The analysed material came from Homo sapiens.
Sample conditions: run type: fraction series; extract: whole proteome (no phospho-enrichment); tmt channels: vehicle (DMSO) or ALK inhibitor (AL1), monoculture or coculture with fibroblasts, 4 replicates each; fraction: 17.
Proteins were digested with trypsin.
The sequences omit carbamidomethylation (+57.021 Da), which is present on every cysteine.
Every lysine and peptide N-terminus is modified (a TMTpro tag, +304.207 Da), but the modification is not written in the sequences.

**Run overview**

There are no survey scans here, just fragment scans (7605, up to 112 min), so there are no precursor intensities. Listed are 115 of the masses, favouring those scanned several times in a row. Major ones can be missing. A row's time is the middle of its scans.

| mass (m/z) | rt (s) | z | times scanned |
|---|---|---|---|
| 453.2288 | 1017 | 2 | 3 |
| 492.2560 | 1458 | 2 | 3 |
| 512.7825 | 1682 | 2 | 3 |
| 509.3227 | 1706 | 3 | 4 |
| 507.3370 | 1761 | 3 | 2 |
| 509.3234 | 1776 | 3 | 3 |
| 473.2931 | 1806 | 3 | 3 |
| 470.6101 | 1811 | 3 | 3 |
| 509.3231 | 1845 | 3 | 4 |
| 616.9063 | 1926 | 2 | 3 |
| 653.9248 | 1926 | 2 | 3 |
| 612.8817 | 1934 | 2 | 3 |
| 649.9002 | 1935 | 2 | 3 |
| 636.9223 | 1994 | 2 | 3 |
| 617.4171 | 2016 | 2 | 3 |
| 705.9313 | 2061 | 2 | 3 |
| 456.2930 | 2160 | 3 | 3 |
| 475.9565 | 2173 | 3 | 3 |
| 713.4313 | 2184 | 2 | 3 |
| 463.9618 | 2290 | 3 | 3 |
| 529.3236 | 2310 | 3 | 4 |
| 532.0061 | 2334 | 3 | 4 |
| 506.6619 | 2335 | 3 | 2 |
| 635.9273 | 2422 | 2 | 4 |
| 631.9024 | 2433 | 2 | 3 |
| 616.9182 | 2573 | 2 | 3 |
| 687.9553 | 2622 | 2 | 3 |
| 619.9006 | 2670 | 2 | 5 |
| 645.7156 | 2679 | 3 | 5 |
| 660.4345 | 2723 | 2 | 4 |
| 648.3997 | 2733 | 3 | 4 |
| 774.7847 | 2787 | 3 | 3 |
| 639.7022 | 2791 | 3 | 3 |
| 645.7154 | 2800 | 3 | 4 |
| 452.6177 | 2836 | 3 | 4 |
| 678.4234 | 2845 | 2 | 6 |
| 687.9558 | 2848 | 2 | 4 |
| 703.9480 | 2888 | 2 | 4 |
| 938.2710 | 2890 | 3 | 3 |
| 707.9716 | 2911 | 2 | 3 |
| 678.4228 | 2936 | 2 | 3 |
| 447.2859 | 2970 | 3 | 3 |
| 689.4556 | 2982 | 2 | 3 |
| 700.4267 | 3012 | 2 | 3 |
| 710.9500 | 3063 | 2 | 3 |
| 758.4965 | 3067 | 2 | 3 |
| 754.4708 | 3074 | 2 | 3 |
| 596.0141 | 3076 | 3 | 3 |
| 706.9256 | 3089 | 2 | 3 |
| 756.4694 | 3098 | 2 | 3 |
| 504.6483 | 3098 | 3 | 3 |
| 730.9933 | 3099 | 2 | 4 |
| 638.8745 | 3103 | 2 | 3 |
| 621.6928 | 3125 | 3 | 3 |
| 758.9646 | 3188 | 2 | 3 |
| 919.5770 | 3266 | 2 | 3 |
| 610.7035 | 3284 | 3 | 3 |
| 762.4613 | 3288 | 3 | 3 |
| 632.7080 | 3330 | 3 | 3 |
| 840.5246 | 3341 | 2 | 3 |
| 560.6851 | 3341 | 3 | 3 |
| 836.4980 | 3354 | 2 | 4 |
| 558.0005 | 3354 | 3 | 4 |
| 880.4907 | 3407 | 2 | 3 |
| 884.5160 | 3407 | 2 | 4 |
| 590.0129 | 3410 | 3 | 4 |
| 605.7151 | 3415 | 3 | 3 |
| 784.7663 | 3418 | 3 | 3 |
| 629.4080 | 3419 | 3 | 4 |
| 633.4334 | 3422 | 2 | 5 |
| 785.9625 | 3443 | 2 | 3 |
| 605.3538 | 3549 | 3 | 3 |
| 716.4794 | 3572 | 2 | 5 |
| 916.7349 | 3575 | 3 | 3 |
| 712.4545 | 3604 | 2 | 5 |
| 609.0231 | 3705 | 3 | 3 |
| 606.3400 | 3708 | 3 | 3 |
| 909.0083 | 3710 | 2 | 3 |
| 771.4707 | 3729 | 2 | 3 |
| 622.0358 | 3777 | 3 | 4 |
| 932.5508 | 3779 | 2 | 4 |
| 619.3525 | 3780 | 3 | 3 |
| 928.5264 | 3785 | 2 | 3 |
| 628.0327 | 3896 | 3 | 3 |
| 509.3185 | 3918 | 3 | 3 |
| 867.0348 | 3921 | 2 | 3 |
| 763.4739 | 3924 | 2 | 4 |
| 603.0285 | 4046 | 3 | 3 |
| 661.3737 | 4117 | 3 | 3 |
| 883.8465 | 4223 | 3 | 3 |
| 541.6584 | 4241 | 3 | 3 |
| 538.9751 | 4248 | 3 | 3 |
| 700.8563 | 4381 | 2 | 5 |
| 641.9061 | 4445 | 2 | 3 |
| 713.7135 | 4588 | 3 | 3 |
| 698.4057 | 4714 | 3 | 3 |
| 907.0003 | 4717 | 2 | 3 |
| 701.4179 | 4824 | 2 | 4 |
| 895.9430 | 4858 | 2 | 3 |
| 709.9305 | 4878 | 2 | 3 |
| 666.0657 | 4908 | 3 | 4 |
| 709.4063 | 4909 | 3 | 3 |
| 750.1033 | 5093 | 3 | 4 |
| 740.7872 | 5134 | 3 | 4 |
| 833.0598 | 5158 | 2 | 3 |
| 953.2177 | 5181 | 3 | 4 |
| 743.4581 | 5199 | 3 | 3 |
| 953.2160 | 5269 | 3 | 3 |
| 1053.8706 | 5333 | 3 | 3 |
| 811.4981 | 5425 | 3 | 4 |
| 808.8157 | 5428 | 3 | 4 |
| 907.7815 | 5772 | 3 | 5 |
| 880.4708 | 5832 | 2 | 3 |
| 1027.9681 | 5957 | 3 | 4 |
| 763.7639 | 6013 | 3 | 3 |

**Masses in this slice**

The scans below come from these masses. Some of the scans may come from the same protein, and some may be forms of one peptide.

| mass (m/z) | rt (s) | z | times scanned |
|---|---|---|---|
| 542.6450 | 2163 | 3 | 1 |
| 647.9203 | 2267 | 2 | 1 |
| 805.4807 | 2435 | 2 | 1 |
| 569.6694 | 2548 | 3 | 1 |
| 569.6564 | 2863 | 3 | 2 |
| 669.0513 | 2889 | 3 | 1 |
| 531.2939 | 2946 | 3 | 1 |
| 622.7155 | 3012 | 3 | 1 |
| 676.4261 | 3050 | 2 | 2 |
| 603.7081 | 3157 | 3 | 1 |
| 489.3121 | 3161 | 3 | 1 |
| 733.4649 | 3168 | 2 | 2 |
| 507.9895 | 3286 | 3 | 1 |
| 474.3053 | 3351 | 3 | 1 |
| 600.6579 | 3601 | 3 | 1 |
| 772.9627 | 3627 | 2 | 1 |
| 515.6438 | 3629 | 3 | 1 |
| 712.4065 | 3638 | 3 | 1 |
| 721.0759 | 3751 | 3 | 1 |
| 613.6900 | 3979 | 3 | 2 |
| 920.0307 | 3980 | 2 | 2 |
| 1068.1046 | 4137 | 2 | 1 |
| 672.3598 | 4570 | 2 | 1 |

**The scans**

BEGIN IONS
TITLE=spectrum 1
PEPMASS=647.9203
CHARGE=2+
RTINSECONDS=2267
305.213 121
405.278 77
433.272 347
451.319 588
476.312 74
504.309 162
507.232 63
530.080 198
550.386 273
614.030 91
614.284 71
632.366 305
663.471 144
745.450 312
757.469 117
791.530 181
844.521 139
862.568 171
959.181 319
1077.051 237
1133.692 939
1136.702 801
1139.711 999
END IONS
Fragment annotation: 451.319 -> y1 | 550.386 -> y2 | 791.530 -> y5 | 862.568 -> y6 | 433.272 -> b1 | 504.309 -> b2 | 745.450 -> b5 | 844.521 -> b6 | 405.278 -> a1 | 476.312 -> a2 | 305.213 -> tag ion
Best match: QAALGVK
Probability: 30%
Could also be: QAAGLVK (15%)

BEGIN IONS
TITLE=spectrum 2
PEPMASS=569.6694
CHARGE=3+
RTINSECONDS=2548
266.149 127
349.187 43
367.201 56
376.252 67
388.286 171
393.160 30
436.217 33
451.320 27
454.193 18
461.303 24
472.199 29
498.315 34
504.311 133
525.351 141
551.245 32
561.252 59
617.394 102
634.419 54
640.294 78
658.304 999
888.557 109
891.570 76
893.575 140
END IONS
Fragment annotation: 393.160 -> y4 | 561.252 -> y6 | 658.304 -> y7 | 376.252 -> b1 | 504.311 -> b2 | 617.394 -> b3 | 525.351 -> b4++ | 640.294 -> y7-H2O | 266.149 -> PPA internal | 367.201 -> PPAT internal
Best match: AQLKPPATSDA
Probability: 99%
Could also be: none in contention

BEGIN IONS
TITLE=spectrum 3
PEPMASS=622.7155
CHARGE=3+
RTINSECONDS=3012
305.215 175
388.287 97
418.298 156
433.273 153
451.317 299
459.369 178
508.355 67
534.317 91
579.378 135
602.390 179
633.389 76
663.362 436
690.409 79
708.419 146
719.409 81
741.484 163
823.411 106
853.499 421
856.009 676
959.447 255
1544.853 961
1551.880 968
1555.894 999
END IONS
Fragment annotation: 451.317 -> y1 | 579.378 -> y2 | 708.419 -> y3 | 602.390 -> y7++ | 433.273 -> b1 | 534.317 -> b2 | 663.362 -> b3 | 690.409 -> y3-H2O | 305.215 -> tag ion
Best match: QTELRLLEQK
Probability: 99%
Could also be: none in contention

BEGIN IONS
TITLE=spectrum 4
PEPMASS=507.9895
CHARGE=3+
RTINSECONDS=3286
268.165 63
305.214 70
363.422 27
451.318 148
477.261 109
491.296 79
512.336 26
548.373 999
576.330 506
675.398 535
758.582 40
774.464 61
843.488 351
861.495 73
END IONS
Fragment annotation: 451.318 -> y1 | 548.373 -> y2 | 477.261 -> b2 | 576.330 -> b3 | 675.398 -> b4 | 774.464 -> b5 | 861.495 -> b6 | 843.488 -> b6-H2O | 305.214 -> tag ion
Best match: GDVVVSLPK
Probability: 99%
Could also be: none in contention

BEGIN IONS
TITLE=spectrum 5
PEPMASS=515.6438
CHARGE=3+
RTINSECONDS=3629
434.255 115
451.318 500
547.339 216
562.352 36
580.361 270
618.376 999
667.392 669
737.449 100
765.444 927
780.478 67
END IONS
Fragment annotation: 451.318 -> y1 | 580.361 -> y2 | 667.392 -> y3 | 780.478 -> y4 | 434.255 -> b1 | 547.339 -> b2 | 618.376 -> b3 | 765.444 -> b4 | 562.352 -> y2-H2O | 737.449 -> a4
Best match: EIAFLSEK
Probability: 99%
Could also be: none in contention

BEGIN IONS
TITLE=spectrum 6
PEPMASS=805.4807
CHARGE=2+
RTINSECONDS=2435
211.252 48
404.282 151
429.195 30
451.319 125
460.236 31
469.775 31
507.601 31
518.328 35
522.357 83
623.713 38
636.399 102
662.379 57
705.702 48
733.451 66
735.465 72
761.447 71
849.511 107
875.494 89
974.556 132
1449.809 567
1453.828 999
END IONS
Fragment annotation: 451.319 -> y1 | 522.357 -> y2 | 636.399 -> y3 | 735.465 -> y4 | 849.511 -> y5 | 404.282 -> b1 | 518.328 -> b3 | 662.379 -> b5 | 761.447 -> b6 | 875.494 -> b7 | 974.556 -> b8 | 733.451 -> a6
Best match: VGGSGVNVNAK
Probability: 99%
Could also be: none in contention

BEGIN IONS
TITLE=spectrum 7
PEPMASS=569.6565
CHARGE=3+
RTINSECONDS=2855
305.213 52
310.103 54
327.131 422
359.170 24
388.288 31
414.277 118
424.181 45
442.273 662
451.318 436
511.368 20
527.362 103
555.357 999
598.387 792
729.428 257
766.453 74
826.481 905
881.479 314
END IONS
Fragment annotation: 451.318 -> y1 | 598.387 -> y2 | 729.428 -> y3 | 826.481 -> y4 | 442.273 -> b1 | 555.357 -> b2 | 766.453 -> b4 | 881.479 -> b5 | 414.277 -> a1 | 527.362 -> a2 | 327.131 -> PND internal | 424.181 -> PNDP internal | 305.213 -> tag ion
Best match: HLPNDPMFK
Probability: 99%
Could also be: none in contention

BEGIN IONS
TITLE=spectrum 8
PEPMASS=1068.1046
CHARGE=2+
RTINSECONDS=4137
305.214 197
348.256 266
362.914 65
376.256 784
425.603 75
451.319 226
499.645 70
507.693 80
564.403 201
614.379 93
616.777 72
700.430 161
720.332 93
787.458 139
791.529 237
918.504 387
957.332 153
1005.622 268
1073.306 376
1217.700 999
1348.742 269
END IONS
Fragment annotation: 451.319 -> y1 | 564.403 -> y2 | 791.529 -> y4 | 1005.622 -> y6 | 1217.700 -> y8 | 1348.742 -> y9 | 376.256 -> b1 | 700.430 -> b4 | 787.458 -> b5 | 918.504 -> b6 | 348.256 -> a1 | 305.214 -> tag ion
Best match: APNISMPDVDLNLK
Probability: 99%
Could also be: none in contention

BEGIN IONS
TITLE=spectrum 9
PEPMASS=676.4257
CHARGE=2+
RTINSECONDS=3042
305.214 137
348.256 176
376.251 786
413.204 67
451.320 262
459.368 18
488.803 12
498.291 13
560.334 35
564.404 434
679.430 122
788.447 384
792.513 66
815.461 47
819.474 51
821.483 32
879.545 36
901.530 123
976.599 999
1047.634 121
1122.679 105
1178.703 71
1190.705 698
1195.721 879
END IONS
Fragment annotation: 451.320 -> y1 | 564.404 -> y2 | 679.430 -> y3 | 792.513 -> y4 | 879.545 -> y5 | 976.599 -> y6 | 488.803 -> y6++ | 376.251 -> b1 | 560.334 -> b3 | 788.447 -> b5 | 901.530 -> b6 | 348.256 -> a1 | 413.204 -> PSLD internal | 305.214 -> tag ion
Best match: APSLDIK
Probability: 99%
Could also be: none in contention

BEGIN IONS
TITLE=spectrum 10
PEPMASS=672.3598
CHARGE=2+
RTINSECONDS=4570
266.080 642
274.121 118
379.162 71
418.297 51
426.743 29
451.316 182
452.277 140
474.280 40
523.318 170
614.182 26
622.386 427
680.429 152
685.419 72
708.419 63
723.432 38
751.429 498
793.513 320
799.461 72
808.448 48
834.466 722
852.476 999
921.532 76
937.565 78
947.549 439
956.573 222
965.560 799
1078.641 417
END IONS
Fragment annotation: 266.080 -> y2 | 379.162 -> y3 | 452.277 -> b1 | 523.318 -> b2 | 622.386 -> b3 | 751.429 -> b4 | 852.476 -> b5 | 965.560 -> b6 | 1078.641 -> b7 | 834.466 -> b5-H2O | 947.549 -> b6-H2O | 723.432 -> a4 | 937.565 -> a6 | 274.121 -> IC internal
Best match: FAVETLICS
Probability: 90%
Could also be: none in contention

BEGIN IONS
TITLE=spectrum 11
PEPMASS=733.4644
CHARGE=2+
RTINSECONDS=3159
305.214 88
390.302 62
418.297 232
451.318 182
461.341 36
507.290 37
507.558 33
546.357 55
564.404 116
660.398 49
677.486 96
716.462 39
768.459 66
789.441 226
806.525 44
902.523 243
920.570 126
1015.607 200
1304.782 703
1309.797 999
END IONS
Fragment annotation: 451.318 -> y1 | 564.404 -> y2 | 677.486 -> y3 | 806.525 -> y4 | 920.570 -> y5 | 418.297 -> b1 | 546.357 -> b2 | 660.398 -> b3 | 789.441 -> b4 | 902.523 -> b5 | 1015.607 -> b6 | 390.302 -> a1 | 305.214 -> tag ion
Best match: LQNEILK
Probability: 99%
Could also be: none in contention

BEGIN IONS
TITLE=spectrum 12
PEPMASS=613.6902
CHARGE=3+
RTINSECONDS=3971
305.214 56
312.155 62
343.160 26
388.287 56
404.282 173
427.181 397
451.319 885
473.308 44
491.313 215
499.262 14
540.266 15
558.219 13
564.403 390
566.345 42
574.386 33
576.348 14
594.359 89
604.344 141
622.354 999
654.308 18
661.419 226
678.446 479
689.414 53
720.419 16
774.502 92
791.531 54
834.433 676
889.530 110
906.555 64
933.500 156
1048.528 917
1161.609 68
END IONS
Fragment annotation: 451.319 -> y1 | 564.403 -> y2 | 678.446 -> y3 | 791.531 -> y4 | 906.555 -> y5 | 404.282 -> b1 | 491.313 -> b2 | 622.354 -> b3 | 834.433 -> b5 | 933.500 -> b6 | 1048.528 -> b7 | 1161.609 -> b8 | 661.419 -> y3-NH3 | 774.502 -> y4-NH3 | 889.530 -> y5-NH3 | 473.308 -> b2-H2O | 604.344 -> b3-H2O | 594.359 -> a3 | 312.155 -> PDV internal | 343.160 -> DLN internal | 427.181 -> PDVD internal | 540.266 -> PDVDL internal | 654.308 -> PDVDLN internal | 305.214 -> tag ion
Best match: VSMPDVDLNLK
Probability: 99%
Could also be: none in contention

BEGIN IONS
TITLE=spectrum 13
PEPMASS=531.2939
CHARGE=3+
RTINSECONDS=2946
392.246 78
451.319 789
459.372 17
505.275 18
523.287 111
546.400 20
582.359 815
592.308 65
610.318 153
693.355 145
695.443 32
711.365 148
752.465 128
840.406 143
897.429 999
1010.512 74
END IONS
Fragment annotation: 451.319 -> y1 | 582.359 -> y2 | 695.443 -> y3 | 752.465 -> y4 | 392.246 -> b1 | 523.287 -> b2 | 610.318 -> b3 | 711.365 -> b4 | 840.406 -> b5 | 897.429 -> b6 | 1010.512 -> b7 | 505.275 -> b2-H2O | 592.308 -> b3-H2O | 693.355 -> b4-H2O
Best match: SMSTEGLMK
Probability: 99%
Could also be: none in contention

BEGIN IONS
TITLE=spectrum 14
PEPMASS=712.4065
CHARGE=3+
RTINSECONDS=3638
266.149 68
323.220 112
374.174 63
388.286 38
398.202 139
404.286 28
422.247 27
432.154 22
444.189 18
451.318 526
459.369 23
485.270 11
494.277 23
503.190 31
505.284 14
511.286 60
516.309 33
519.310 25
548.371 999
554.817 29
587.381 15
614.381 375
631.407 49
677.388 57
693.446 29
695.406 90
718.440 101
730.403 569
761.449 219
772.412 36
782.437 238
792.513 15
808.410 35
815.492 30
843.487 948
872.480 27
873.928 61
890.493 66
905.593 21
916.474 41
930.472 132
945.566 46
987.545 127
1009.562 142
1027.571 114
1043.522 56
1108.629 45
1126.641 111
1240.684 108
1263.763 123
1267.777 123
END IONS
Fragment annotation: 451.318 -> y1 | 548.371 -> y2 | 695.406 -> y3 | 782.437 -> y4 | 1009.562 -> y6 | 505.284 -> y6++ | 1108.629 -> y7 | 554.817 -> y7++ | 516.309 -> b3 | 730.403 -> b5 | 843.487 -> b6 | 1027.571 -> b8 | 1126.641 -> b9 | 1240.684 -> b10 | 631.407 -> y3-CH4SO | 718.440 -> y4-CH4SO | 945.566 -> y6-CH4SO | 815.492 -> a6 | 398.202 -> PSVN internal | 511.286 -> PSVNL internal
Best match: GPGVDLPSVNLSM[Oxidation]PK
Probability: 99%
Could also be: none in contention

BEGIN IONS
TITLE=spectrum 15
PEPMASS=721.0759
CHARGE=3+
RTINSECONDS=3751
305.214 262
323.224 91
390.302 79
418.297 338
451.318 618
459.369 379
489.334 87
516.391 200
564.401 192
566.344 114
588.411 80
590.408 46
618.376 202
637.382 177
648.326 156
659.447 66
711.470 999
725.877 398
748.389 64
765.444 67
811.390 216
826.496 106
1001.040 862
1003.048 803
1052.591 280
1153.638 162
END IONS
Fragment annotation: 451.318 -> y1 | 564.401 -> y2 | 711.470 -> y3 | 826.496 -> y4 | 1052.591 -> y6 | 1153.638 -> y7 | 418.297 -> b1 | 489.334 -> b2 | 618.376 -> b3 | 765.444 -> b4 | 725.877 -> b10++ | 390.302 -> a1 | 305.214 -> tag ion
Best match: IAEFSRTPEDFLK
Probability: 99%
Could also be: none in contention

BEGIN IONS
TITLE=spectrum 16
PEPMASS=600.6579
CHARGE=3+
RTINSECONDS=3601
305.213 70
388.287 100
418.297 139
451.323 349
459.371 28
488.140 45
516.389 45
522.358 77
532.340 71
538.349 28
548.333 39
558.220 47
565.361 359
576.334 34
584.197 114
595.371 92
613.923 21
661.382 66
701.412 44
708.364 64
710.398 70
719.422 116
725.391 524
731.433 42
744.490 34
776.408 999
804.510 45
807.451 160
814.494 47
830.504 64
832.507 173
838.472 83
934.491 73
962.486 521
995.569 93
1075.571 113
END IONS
Fragment annotation: 451.323 -> y1 | 565.361 -> y2 | 725.391 -> y3 | 838.472 -> y4 | 418.297 -> b1 | 532.340 -> b2 | 661.382 -> b3 | 776.408 -> b4 | 962.486 -> b5 | 1075.571 -> b6 | 548.333 -> y2-NH3 | 708.364 -> y3-NH3 | 934.491 -> a5 | 305.213 -> tag ion
Best match: INEDWLCNK
Probability: 99%
Could also be: none in contention

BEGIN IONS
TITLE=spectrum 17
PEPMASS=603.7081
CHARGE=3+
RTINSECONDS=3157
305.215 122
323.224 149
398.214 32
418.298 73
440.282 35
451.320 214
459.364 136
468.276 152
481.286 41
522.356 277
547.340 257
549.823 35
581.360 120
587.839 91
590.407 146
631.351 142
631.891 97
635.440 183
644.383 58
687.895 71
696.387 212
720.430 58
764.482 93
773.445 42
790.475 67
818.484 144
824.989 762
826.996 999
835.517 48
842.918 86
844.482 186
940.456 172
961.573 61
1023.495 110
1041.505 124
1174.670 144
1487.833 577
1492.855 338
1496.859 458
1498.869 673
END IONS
Fragment annotation: 451.320 -> y1 | 522.356 -> y2 | 635.440 -> y3 | 764.482 -> y4 | 835.517 -> y5 | 631.891 -> y9++ | 418.298 -> b1 | 547.340 -> b2 | 790.475 -> b4 | 1174.670 -> b8 | 587.839 -> b8++ | 644.383 -> b9++ | 687.895 -> y10-NH3++ | 773.445 -> b4-NH3 | 844.482 -> b5-NH3 | 305.215 -> tag ion
Best match: LESRALAEIAK
Probability: 99%
Could also be: none in contention

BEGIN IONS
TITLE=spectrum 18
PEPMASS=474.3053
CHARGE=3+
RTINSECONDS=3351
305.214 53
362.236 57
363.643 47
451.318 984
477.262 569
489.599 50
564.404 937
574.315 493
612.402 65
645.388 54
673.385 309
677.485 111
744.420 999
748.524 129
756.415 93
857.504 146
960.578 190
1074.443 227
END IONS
Fragment annotation: 451.318 -> y1 | 564.404 -> y2 | 677.485 -> y3 | 748.524 -> y4 | 362.236 -> b1 | 477.262 -> b2 | 574.315 -> b3 | 673.385 -> b4 | 744.420 -> b5 | 857.504 -> b6 | 645.388 -> a4 | 305.214 -> tag ion
Best match: GDPVAILK
Probability: 99%
Could also be: none in contention

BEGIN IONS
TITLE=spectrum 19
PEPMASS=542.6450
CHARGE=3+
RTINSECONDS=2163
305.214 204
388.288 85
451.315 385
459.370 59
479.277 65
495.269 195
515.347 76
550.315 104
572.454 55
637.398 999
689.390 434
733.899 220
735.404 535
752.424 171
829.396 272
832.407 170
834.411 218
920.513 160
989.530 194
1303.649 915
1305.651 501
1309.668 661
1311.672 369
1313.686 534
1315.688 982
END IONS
Fragment annotation: 451.315 -> y1 | 637.398 -> y2 | 752.424 -> y3 | 920.513 -> y5 | 479.277 -> b2 | 550.315 -> b3 | 989.530 -> b7 | 495.269 -> b7++ | 735.404 -> y3-NH3 | 689.390 -> b4-NH3 | 305.214 -> tag ion
Best match: SSARPADWK
Probability: 99%
Could also be: none in contention

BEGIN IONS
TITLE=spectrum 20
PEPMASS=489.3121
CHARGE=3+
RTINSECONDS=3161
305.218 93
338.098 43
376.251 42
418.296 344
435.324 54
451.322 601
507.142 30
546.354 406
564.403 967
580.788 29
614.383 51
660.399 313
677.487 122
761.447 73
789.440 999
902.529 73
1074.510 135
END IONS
The same neutral mass as scan 11, in a different charge state and at about the same time. Recurring here: scan 11's b1, b2, b3, b4, b5, y1, y2 and y3.
Fragment annotation: 451.322 -> y1 | 564.403 -> y2 | 677.487 -> y3 | 418.296 -> b1 | 546.354 -> b2 | 660.399 -> b3 | 789.440 -> b4 | 902.529 -> b5 | 761.447 -> a4
Best match: LQNEILK
Probability: 99%
Could also be: none in contention

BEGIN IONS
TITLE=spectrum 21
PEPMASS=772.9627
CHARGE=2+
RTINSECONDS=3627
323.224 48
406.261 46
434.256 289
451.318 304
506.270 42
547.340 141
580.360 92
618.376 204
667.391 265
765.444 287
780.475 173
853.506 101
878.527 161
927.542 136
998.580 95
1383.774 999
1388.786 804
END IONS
The same neutral mass as scan 5, in a different charge state and at about the same time. Shared peaks include scan 5's b1, b2, b3, b4, y1, y2, y3 and y4.
Fragment annotation: 451.318 -> y1 | 580.360 -> y2 | 667.391 -> y3 | 780.475 -> y4 | 927.542 -> y5 | 998.580 -> y6 | 434.256 -> b1 | 547.340 -> b2 | 618.376 -> b3 | 765.444 -> b4 | 878.527 -> b5 | 406.261 -> a1
Best match: EIAFLSEK
Probability: 99%
Could also be: none in contention

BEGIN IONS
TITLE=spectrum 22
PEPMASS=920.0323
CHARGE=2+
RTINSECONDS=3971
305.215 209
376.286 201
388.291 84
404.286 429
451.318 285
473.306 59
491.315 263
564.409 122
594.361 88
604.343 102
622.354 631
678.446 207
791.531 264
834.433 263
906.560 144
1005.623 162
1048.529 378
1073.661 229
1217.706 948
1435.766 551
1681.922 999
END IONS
Same neutral mass as scan 12, at another charge and at about the same time. Recurring here: scan 12's b3, b5, b7, y1, y2, y3, y4 and y5.
Fragment annotation: 451.318 -> y1 | 564.409 -> y2 | 678.446 -> y3 | 791.531 -> y4 | 906.560 -> y5 | 1005.623 -> y6 | 1217.706 -> y8 | 1435.766 -> y10 | 404.286 -> b1 | 491.315 -> b2 | 622.354 -> b3 | 834.433 -> b5 | 1048.529 -> b7 | 473.306 -> b2-H2O | 604.343 -> b3-H2O | 376.286 -> a1 | 594.361 -> a3 | 305.215 -> tag ion
Best match: VSMPDVDLNLK
Probability: 99%
Could also be: none in contention

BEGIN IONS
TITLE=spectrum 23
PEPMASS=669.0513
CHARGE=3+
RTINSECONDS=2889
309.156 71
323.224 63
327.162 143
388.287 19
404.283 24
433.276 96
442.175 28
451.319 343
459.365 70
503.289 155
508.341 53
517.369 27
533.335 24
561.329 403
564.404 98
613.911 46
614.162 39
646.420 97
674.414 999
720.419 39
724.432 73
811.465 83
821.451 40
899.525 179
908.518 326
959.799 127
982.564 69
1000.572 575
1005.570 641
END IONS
Fragment annotation: 451.319 -> y1 | 564.404 -> y2 | 724.432 -> y3 | 811.465 -> y4 | 908.518 -> y5 | 1005.570 -> y6 | 503.289 -> y6++ | 433.276 -> b1 | 561.329 -> b2 | 674.414 -> b3 | 899.525 -> b5 | 1000.572 -> b6 | 982.564 -> b6-H2O | 533.335 -> a2 | 646.420 -> a3 | 442.175 -> PPSC internal
Best match: QQLPQTPPSCLK
Probability: 99%
Could also be: none in contention

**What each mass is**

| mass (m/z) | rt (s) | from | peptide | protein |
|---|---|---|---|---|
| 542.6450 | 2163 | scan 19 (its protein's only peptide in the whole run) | SSARPADWK | ODR4 (rests on one peptide) |
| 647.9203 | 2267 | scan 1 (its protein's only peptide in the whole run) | QAALGVK (only a guess) | ALS2 (or a close relative), if the peptide is right (rests on one peptide) |
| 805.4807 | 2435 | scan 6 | VGGSGVNVNAK | AHNAK |
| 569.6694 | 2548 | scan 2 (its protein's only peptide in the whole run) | AQLKPPATSDA | ITGA5 (rests on one peptide) |
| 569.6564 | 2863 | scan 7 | HLPNDPMFK | CS |
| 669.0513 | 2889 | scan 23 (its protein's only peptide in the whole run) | QQLPQTPPSCLK | FTSJ3 (rests on one peptide) |
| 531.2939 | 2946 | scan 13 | SMSTEGLMK | CS |
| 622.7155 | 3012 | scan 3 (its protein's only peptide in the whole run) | QTELRLLEQK | PNN (rests on one peptide) |
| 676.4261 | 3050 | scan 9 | APSLDIK | AHNAK |
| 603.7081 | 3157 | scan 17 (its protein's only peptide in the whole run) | LESRALAEIAK | SFPQ (rests on one peptide) |
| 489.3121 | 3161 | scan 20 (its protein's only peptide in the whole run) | LQNEILK | CKAP4 (rests on one peptide) |
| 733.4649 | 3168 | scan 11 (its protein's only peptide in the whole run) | LQNEILK | CKAP4 (rests on one peptide) |
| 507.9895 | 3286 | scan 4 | GDVVVSLPK | AHNAK |
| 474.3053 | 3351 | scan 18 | GDPVAILK | RRBP1 |
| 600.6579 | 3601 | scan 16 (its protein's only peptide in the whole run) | INEDWLCNK | RBM10 (rests on one peptide) |
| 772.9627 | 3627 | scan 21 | EIAFLSEK | IKBIP |
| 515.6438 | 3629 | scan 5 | EIAFLSEK | IKBIP |
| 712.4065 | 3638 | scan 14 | GPGVDLPSVNLSM[Oxidation]PK | AHNAK |
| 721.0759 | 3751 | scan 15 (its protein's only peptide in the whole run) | IAEFSRTPEDFLK | TUBGCP2 (rests on one peptide) |
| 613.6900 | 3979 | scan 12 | VSMPDVDLNLK | AHNAK |
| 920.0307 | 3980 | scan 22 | VSMPDVDLNLK | AHNAK |
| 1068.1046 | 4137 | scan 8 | APNISMPDVDLNLK | AHNAK |
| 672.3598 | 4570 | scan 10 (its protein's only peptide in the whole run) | FAVETLICS | ITM2B (rests on one peptide) |

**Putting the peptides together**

- Scans 4, 6, 8, 9, 12, 14 and 22: 6 peptides of Neuroblast differentiation-associated protein AHNAK (AHNAK, Q09666). These scans cover residues 253-263, 1781-1791, 2450-2463, 3324-3330, 3687-3695 and 5282-5296 of its 5890 residues.
- Scans 7 and 13: 2 peptides of Citrate synthase, mitochondrial (CS, O75390). These scans cover residues 367-375 and 451-459 of its 466 residues.